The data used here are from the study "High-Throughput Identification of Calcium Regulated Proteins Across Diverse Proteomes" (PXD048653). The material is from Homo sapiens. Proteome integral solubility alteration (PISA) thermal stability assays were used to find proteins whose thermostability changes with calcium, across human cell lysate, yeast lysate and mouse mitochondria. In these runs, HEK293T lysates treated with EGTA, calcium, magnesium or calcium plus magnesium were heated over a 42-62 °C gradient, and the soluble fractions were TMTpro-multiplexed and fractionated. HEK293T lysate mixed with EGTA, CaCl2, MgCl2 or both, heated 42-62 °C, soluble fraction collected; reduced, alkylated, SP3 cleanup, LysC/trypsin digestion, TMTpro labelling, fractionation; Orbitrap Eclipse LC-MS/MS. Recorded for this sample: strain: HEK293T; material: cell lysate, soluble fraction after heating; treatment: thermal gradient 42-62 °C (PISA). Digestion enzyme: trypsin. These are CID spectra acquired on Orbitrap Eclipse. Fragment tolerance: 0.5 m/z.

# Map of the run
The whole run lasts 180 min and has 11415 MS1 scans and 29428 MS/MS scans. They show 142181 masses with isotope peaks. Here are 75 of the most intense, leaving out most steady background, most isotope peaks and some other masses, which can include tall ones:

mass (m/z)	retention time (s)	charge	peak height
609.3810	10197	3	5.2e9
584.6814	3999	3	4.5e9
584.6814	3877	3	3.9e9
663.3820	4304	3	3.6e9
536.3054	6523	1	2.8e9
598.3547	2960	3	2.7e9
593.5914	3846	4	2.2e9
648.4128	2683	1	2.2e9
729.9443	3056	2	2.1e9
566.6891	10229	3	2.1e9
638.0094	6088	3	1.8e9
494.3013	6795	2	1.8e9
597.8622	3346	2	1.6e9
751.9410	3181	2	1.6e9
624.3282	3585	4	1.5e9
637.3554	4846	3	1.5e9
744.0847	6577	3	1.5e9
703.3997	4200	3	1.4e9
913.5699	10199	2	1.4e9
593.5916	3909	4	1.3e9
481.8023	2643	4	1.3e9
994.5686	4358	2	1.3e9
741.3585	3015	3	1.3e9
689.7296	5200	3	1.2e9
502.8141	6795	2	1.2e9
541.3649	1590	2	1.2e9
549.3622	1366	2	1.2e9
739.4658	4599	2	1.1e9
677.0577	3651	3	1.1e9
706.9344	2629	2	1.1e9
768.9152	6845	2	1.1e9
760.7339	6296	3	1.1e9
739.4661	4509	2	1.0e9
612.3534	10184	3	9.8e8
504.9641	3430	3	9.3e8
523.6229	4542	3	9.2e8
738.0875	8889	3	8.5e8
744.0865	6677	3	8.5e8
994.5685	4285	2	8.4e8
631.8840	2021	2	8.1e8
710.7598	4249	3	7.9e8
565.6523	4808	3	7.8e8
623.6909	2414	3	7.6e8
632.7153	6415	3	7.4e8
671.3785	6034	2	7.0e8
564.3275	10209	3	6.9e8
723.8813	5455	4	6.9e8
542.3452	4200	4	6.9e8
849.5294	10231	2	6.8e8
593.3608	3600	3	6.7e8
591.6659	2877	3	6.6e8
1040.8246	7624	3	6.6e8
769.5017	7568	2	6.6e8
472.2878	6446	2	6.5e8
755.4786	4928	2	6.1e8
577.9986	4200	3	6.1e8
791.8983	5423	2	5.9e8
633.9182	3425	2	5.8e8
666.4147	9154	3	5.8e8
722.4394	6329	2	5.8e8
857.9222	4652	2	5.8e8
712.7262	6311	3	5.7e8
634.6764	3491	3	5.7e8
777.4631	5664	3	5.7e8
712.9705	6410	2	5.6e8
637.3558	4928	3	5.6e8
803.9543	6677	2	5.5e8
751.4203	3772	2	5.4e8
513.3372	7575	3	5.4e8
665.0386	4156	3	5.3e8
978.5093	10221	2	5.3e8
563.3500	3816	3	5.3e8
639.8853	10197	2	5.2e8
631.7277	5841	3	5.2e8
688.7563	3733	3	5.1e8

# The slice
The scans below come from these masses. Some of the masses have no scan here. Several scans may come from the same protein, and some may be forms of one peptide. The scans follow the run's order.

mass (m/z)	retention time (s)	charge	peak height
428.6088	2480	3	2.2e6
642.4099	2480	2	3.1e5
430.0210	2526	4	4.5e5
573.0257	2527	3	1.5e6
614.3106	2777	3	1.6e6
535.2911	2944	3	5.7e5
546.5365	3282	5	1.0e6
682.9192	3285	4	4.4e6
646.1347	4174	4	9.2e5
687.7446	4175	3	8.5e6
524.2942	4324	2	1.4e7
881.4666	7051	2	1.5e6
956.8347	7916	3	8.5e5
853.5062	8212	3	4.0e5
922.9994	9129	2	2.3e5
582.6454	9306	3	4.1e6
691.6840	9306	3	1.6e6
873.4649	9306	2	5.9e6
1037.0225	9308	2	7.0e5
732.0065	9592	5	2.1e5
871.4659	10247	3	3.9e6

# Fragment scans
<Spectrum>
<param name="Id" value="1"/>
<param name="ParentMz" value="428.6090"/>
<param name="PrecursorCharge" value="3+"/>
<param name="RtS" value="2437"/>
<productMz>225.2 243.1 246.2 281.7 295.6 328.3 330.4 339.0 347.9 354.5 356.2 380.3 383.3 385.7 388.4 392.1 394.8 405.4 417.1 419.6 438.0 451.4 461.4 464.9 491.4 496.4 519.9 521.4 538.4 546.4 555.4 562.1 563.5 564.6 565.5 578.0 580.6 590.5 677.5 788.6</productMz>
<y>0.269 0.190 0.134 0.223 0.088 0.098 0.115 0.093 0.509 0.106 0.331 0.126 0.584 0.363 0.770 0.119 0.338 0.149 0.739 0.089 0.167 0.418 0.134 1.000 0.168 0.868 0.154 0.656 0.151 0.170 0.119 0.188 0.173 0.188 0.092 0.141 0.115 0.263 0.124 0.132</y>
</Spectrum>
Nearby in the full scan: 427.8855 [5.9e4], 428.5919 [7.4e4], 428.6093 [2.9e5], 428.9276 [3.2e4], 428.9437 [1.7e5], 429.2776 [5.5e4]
Peak labels:
246.2 y2
383.3 y3
496.4 y4
464.9 y5^2
521.4 y6^2
578.0 y7^2
243.1 b2
356.2 b3
788.6 b4
394.8 b4^2
451.4 b5^2
519.9 b6^2
555.4 b7^2
225.2 b2-H2O
546.4 b7-H2O^2
328.3 a3
385.7 y7^3 or b4-H2O^2
Candidate: [Acetyl]-SILK[TMTpro]IHAR
Match confidence: confident, 99%

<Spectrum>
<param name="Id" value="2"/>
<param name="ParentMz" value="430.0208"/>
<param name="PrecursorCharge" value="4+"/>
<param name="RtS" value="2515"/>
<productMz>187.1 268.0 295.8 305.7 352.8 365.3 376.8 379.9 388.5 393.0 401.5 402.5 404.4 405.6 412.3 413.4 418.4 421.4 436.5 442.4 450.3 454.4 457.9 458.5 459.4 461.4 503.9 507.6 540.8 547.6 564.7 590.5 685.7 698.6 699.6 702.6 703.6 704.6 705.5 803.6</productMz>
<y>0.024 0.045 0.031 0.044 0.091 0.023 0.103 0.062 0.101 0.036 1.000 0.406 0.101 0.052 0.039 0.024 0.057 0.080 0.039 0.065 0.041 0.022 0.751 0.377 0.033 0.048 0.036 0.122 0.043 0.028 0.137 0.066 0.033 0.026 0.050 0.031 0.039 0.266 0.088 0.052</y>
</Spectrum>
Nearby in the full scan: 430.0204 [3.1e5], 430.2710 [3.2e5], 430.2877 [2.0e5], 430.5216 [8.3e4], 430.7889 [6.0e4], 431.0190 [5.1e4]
Peak labels:
704.6 y3
401.5 y4^2
457.9 y5^2
564.7 y7^2
376.8 y7^3
404.4 b1
461.4 b2
803.6 b5
352.8 y3^2 or b4^2
507.6 y6^2 or b7^2
705.5 y3 iso1
Candidate: [TMTpro]-VGENVLPPK[TMTpro]R
Match confidence: confident, 99%

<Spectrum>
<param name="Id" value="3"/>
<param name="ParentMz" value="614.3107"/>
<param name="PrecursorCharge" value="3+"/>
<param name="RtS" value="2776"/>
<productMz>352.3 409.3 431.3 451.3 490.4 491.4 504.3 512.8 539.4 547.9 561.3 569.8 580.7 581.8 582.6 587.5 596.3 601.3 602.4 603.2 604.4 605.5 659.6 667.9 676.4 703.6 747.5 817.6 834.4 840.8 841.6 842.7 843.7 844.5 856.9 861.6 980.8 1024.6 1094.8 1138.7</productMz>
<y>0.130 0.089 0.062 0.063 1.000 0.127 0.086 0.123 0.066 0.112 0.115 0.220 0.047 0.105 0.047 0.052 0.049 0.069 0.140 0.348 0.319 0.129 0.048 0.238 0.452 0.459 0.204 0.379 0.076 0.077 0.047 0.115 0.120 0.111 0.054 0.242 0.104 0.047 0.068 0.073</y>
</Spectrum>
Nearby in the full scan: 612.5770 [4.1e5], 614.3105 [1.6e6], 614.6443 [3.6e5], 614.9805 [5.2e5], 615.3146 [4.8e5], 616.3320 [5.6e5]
Peak labels:
490.4 y4
747.5 y6
861.6 y7
431.3 y7^2
1024.6 y8
512.8 y8^2
1138.7 y9
569.8 y9^2
703.6 b4
817.6 b5
980.8 b6
1094.8 b7
547.9 b7^2
601.3 y5-H2O
602.4 y5-NH3
603.2 b8-H2O^2
Candidate: [TMTpro]-ADIVNYNQEPMSR
Match confidence: confident, 99%

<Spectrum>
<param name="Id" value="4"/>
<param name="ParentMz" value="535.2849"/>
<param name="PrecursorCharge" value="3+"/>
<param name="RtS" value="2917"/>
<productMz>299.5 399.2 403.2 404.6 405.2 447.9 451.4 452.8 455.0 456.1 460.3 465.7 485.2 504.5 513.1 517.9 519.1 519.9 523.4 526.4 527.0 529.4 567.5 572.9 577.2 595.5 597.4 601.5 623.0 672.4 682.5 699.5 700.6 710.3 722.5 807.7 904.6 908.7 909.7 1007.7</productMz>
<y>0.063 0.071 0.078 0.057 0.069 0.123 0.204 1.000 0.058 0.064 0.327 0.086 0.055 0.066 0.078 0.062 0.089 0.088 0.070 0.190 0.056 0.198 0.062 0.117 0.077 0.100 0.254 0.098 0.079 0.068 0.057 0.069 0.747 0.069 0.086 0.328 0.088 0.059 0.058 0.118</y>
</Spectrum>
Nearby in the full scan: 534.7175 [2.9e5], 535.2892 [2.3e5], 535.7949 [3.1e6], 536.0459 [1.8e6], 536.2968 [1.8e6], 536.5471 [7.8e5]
Peak labels:
403.2 y3
460.3 y4
597.4 y5
299.5 y5^2
710.3 y6
807.7 y7
404.6 y7^2
904.6 y8
452.8 y8^2
700.6 b3
447.9 b5^2
1007.7 b6
504.5 b6^2
572.9 b7^2
601.5 b8^2
682.5 b3-H2O
672.4 a3
529.4 precursor-H2O^3
Candidate: [TMTpro]-MTYPPLHGPMR
Match confidence: confident, 99%

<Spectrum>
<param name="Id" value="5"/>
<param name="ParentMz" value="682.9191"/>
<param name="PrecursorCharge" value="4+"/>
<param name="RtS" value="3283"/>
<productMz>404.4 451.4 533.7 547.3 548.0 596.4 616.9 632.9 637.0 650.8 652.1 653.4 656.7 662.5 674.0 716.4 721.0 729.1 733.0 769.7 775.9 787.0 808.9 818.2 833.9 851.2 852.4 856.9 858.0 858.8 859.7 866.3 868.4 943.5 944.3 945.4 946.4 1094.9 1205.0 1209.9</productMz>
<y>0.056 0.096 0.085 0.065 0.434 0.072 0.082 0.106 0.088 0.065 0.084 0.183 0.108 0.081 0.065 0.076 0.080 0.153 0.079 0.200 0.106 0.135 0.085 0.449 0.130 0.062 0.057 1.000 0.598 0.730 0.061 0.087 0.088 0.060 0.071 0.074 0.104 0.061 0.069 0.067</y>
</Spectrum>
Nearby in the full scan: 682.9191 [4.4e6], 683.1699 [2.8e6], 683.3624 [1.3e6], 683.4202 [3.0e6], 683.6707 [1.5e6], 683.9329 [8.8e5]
Peak labels:
637.0 y9^2
721.0 y11^2
769.7 y12^2
818.2 y13^2
733.0 y15^3
775.9 y16^3
404.4 b1
662.5 b3
548.0 b4^2
596.4 b5^2
729.1 b8^2
787.0 b14^3
Candidate: [TMTpro]-VEEK[TMTpro]PPPAPSIATK[TMTpro]PVR
Match confidence: confident, 99%

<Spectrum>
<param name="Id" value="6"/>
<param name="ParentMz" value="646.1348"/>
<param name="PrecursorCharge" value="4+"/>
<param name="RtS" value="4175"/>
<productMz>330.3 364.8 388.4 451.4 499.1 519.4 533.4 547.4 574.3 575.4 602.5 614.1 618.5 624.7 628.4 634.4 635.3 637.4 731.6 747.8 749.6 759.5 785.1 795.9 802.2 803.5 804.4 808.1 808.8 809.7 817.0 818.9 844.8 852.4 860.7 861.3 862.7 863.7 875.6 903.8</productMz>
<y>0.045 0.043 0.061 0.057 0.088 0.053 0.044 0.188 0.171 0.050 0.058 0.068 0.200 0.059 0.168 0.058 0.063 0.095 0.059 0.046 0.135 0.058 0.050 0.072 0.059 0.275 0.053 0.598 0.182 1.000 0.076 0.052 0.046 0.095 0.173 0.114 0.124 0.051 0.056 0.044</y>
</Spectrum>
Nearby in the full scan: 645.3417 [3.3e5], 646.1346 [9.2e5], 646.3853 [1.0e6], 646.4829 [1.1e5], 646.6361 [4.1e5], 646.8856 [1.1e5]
Peak labels:
618.5 y5
875.6 y8
747.8 y11^2
499.1 y11^3
860.7 y13^2
574.3 y13^3
519.4 b2
749.6 b4
862.7 b5
903.8 b11^2
759.5 y7-NH3
731.6 b4-H2O
863.7 b5 iso1
Candidate: [TMTpro]-TLETLPEK[TMTpro]SVVGTSSLRR
Match confidence: confident, 99%

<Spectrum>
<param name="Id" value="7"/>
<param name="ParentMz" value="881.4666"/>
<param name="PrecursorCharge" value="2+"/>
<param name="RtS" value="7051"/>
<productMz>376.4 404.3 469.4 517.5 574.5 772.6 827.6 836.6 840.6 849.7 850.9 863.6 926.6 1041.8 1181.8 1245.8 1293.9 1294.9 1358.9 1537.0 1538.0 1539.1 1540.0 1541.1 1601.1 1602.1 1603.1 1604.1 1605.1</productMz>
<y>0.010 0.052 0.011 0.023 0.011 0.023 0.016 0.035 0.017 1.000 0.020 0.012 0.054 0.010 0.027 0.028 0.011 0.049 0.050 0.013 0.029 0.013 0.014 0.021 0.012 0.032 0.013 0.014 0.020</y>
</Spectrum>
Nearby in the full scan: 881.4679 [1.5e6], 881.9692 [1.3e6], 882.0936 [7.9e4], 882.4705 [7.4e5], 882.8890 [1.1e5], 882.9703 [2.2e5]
Peak labels:
469.4 y3
926.6 y8
1245.8 y11
1358.9 y12
404.3 b1
517.5 b2
574.5 b3
836.6 b5
Candidate: [TMTpro]-VIGM[Oxidation]DVAASEFFR
Match confidence: likely, 65%
Next best: something else (unlikely, 35%)

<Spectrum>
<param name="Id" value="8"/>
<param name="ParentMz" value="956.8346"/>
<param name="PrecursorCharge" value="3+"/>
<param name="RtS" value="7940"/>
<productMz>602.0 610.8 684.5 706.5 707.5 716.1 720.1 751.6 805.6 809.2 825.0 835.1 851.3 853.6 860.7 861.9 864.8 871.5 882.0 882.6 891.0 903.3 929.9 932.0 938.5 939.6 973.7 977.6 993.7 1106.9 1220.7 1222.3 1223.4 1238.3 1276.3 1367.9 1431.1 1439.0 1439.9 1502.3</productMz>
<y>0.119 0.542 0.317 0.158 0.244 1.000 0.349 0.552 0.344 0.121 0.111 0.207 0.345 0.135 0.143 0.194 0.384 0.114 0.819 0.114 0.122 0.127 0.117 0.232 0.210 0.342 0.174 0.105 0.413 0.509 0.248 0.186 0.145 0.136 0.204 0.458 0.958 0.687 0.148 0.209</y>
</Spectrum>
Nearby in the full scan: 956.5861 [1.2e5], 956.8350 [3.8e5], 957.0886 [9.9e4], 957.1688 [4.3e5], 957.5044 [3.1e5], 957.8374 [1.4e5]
Peak labels:
864.8 y5
993.7 y6
1106.9 y7
610.8 y8^2
1431.1 y10
1502.3 y11
751.6 y11^2
853.6 y13^2
706.5 b4
805.6 b5
977.6 b7
1220.7 b10
1367.9 b11
684.5 b11^2
1439.0 b12
720.1 b12^2
1276.3 b19^2
929.9 b16-H2O^2
882.0 b15^2 or y14^2
1439.9 b12 iso1
Candidate: [TMTpro]-DATNVGDEGGFAPNILENK[TMTpro]EGL
Match confidence: confident, 99%

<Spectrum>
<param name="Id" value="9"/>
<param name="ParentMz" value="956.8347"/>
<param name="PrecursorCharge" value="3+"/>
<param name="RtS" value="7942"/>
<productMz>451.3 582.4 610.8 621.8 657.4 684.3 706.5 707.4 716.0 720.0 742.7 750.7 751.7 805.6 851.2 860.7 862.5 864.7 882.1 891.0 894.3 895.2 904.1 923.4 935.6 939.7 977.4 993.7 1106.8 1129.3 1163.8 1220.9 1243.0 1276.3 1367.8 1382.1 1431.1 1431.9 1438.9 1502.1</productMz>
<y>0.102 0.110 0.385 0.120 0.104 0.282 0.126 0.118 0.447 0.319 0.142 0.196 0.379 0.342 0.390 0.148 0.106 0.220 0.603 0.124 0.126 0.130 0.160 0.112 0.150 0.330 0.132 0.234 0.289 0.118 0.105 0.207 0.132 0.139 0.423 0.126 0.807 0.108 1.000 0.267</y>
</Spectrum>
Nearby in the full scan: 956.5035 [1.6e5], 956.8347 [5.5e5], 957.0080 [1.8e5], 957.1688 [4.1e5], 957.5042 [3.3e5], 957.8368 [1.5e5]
The same precursor as scan 8 and at about the same time. Recurring here: that scan's b19^2, y5, y6, y7, y8^2, y10, y11 and y11^2.
Peak labels:
750.7 y4
864.7 y5
993.7 y6
1106.8 y7
610.8 y8^2
1431.1 y10
716.0 y10^2
1502.1 y11
751.7 y11^2
706.5 b4
805.6 b5
862.5 b6
1163.8 b9
1220.9 b10
1367.8 b11
684.3 b11^2
1438.9 b12
720.0 b12^2
1276.3 b19^2
742.7 y11-H2O^2
882.1 b15^2 or y14^2
1431.9 y10 iso1
Candidate: [TMTpro]-DATNVGDEGGFAPNILENK[TMTpro]EGL
Match confidence: confident, 99%

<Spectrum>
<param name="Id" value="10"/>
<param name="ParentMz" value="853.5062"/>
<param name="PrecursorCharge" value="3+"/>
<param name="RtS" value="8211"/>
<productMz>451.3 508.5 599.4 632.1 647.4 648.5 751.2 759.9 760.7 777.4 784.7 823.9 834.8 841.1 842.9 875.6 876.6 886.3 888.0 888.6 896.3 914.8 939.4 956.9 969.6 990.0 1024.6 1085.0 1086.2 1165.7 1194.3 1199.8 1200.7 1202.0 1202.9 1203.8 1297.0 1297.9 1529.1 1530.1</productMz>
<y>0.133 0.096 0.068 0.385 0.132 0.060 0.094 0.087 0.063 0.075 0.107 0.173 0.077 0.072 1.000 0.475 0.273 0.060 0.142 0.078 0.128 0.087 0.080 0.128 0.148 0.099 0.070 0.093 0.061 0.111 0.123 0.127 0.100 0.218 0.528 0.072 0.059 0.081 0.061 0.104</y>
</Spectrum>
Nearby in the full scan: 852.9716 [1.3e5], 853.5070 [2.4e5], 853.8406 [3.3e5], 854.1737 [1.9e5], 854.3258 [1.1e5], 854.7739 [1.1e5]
Peak labels:
451.3 y1
508.5 y2
784.7 y4
842.9 y9^2
956.9 y11^2
647.4 b3
875.6 b5
759.9 b8^2
823.9 b9^2
888.0 b10^2
969.6 b11^2
1024.6 y6-NH3
648.5 b3 iso1
876.6 b5 iso1
Candidate: [TMTpro]-NLDIDPK[TMTpro]LQEYLGK[TMTpro]
Match confidence: confident, 99%

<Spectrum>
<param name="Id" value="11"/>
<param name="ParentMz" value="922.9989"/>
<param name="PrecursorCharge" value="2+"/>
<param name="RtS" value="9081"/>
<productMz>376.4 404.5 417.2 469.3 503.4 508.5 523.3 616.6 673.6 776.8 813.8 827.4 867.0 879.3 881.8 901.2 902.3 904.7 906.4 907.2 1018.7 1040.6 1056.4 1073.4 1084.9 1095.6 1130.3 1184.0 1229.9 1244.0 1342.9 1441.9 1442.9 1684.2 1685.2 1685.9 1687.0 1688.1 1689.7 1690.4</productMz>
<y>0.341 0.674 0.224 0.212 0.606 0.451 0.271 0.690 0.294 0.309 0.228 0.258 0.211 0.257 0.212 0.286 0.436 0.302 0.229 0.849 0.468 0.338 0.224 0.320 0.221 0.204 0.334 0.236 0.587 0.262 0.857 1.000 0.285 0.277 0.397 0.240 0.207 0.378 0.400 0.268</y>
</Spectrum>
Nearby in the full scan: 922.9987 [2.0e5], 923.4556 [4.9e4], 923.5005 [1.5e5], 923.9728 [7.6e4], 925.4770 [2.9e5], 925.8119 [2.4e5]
Peak labels:
469.3 y3
827.4 y7
1229.9 y11
1342.9 y12
1441.9 y13
404.5 b1
503.4 b2
616.6 b3
673.6 b4
1018.7 b7
376.4 a1
1442.9 y13 iso1
Candidate: [TMTpro]-VVIGMDVAASEFFR
Match confidence: probable, 90%

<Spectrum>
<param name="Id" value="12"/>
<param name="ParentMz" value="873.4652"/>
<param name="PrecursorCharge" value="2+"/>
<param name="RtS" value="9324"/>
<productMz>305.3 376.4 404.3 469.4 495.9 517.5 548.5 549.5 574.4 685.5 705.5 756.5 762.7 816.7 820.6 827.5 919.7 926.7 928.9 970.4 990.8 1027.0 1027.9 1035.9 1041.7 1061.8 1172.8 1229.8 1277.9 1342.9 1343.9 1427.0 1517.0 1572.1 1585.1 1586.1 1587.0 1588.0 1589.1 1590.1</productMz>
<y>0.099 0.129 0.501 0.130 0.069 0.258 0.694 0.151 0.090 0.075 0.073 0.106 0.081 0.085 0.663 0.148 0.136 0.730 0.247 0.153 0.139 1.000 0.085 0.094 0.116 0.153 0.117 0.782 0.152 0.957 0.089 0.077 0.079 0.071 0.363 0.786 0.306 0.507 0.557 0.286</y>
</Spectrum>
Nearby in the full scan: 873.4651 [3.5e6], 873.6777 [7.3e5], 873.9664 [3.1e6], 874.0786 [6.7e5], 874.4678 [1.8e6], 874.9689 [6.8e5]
Relative to scan 11, this peptide measures about 99.07 Da lighter. Recurring here: scan 11's b1, y3, y7, y11 and y12. Moved by the same mass: scan 11's b3 to 517.5 (b2 here), b4 to 574.4 (b3 here), b7 to 919.7 (b6 here).
Peak labels:
469.4 y3
685.5 y5
756.5 y6
827.5 y7
926.7 y8
1041.7 y9
1172.8 y10
1229.8 y11
1342.9 y12
404.3 b1
517.5 b2
574.4 b3
705.5 b4
820.6 b5
919.7 b6
990.8 b7
1061.8 b8
1277.9 b10
1572.1 b12
305.3 y2-NH3
376.4 a1
1343.9 y12 iso1
Candidate: [TMTpro]-VIGMDVAASEFFR
Match confidence: confident, 99%

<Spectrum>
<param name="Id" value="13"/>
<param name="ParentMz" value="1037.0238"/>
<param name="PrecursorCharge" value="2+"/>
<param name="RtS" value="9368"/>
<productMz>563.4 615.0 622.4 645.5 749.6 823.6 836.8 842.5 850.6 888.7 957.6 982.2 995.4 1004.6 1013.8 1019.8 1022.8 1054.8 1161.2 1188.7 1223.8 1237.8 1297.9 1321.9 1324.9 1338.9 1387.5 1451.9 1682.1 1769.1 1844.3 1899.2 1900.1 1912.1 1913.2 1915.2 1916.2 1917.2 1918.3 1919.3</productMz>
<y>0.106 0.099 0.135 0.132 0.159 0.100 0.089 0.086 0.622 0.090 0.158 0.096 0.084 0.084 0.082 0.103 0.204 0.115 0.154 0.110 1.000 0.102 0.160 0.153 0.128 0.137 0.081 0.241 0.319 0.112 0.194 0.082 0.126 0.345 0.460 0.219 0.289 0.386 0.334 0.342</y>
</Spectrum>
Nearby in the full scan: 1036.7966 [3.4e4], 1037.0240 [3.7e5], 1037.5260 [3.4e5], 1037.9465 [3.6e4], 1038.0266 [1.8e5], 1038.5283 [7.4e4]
Peak labels:
563.4 y4
749.6 y5
836.8 y6
1022.8 y7
1223.8 y9
1338.9 y10
1451.9 y11
1682.1 y13
622.4 b3
850.6 b5
1237.8 b8
1324.9 b9
1899.2 b13
1004.6 y7-H2O
1321.9 y10-NH3
1769.1 b12-NH3
Candidate: [TMTpro]-STELDSNWSWFQLR
Match confidence: confident, 99%

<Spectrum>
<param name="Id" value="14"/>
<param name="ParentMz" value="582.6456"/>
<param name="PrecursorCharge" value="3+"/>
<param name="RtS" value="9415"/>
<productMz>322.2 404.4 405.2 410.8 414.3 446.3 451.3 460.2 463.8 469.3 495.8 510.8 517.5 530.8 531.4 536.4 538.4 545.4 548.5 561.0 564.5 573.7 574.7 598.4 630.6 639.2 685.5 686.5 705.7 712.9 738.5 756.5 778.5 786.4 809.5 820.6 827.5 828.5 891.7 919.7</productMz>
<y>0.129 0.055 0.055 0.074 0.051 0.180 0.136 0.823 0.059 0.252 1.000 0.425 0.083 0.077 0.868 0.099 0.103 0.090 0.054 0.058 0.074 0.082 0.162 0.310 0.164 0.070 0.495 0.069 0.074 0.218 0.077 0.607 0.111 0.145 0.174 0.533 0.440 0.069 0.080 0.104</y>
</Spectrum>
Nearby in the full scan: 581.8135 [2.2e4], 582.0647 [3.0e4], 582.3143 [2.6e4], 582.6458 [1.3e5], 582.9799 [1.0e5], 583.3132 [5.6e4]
Same neutral mass as scan 12, in a different charge state, but 2 min later. Shared peaks include that scan's b2, b4, b5, b6, y3, y5, y6 and y7.
Peak labels:
322.2 y2
469.3 y3
598.4 y4
685.5 y5
756.5 y6
827.5 y7
414.3 y7^2
463.8 y8^2
404.4 b1
517.5 b2
705.7 b4
820.6 b5
919.7 b6
460.2 b6^2
495.8 b7^2
531.4 b8^2
712.9 b11^2
786.4 b12^2
738.5 y6-H2O
809.5 y7-H2O
630.6 b10-H2O^2
451.3 y3-H2O or b6-H2O^2
574.7 b9^2 or b3
686.5 y5 iso1
828.5 y7 iso1
Candidate: [TMTpro]-VIGMDVAASEFFR
Match confidence: confident, 99%

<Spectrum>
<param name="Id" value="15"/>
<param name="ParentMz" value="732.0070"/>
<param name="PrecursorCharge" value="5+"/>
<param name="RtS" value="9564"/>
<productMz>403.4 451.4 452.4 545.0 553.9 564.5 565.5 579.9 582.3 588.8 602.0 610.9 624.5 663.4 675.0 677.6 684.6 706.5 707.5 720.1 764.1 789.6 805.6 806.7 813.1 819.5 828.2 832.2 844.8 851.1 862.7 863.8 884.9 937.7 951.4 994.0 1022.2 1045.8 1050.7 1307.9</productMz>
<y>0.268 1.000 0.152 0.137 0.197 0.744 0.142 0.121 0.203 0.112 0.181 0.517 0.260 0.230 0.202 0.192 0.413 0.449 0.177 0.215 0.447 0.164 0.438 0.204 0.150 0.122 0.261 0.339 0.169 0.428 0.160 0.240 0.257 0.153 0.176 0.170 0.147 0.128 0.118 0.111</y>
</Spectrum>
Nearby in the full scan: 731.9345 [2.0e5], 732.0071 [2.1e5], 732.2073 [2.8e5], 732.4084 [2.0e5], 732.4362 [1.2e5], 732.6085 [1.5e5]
Relative to scan 9, this peptide measures about 787.52 Da heavier. The peaks in common include scan 9's b4, b5, b6, b11^2 and b12^2.
Peak labels:
451.4 y1
564.5 y2
677.6 y3
806.7 y4
764.1 y15^3
813.1 y16^3
832.2 y17^3
851.1 y18^3
951.4 y21^3
706.5 b4
805.6 b5
862.7 b6
610.9 b10^2
684.6 b11^2
720.1 b12^2
789.6 y4-NH3
452.4 y1 iso1
565.5 y2 iso1
707.5 b4 iso1
Candidate: [TMTpro]-DATNVGDEGGFAPNILENK[TMTpro]EGLELLK[TMTpro]
Match confidence: confident, 99%

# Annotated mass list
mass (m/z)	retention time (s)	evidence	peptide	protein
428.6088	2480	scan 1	[Acetyl]-SILK[TMTpro]IHAR	ENO1
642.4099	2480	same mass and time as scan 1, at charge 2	[Acetyl]-SILK[TMTpro]IHAR	ENO1
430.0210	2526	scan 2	[TMTpro]-VGENVLPPK[TMTpro]R	PRRC2C
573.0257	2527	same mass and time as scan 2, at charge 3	[TMTpro]-VGENVLPPK[TMTpro]R	PRRC2C
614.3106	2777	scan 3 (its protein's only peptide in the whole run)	[TMTpro]-ADIVNYNQEPMSR	RAB28 (rests on one peptide)
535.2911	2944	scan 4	[TMTpro]-MTYPPLHGPMR	PRRC2C
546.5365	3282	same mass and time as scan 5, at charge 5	[TMTpro]-VEEK[TMTpro]PPPAPSIATK[TMTpro]PVR	PRRC2C
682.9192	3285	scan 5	[TMTpro]-VEEK[TMTpro]PPPAPSIATK[TMTpro]PVR	PRRC2C
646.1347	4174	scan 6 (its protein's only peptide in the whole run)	[TMTpro]-TLETLPEK[TMTpro]SVVGTSSLRR	HMBS (rests on one peptide)
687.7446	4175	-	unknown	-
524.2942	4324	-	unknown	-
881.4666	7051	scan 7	[TMTpro]-VIGM[Oxidation]DVAASEFFR (uncertain)	ENO1, if the peptide is right
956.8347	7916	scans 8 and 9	[TMTpro]-DATNVGDEGGFAPNILENK[TMTpro]EGL	ENO1
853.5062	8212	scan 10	[TMTpro]-NLDIDPK[TMTpro]LQEYLGK[TMTpro]	LARP1
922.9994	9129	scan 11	[TMTpro]-VVIGMDVAASEFFR	ENO1
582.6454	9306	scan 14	[TMTpro]-VIGMDVAASEFFR	ENO1
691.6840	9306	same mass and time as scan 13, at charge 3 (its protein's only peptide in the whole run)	[TMTpro]-STELDSNWSWFQLR	ARFGAP3 (rests on one peptide)
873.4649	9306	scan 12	[TMTpro]-VIGMDVAASEFFR	ENO1
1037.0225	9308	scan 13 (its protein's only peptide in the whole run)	[TMTpro]-STELDSNWSWFQLR	ARFGAP3 (rests on one peptide)
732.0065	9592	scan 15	[TMTpro]-DATNVGDEGGFAPNILENK[TMTpro]EGLELLK[TMTpro]	ENO1
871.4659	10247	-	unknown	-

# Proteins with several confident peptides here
- Scans 1, 8, 9, 11, 12, 14 and 15: 5 peptides of Alpha-enolase (ENO1, P06733). These scans cover residues 2-9, 203-228 and 240-253 of its 434 residues. Scan 7 may belong here too.
- Scans 2, 4 and 5: 3 peptides of Protein PRRC2C (PRRC2C, Q9Y520). These scans cover residues 256-266, 1527-1536 and 2864-2880 of its 2896 residues.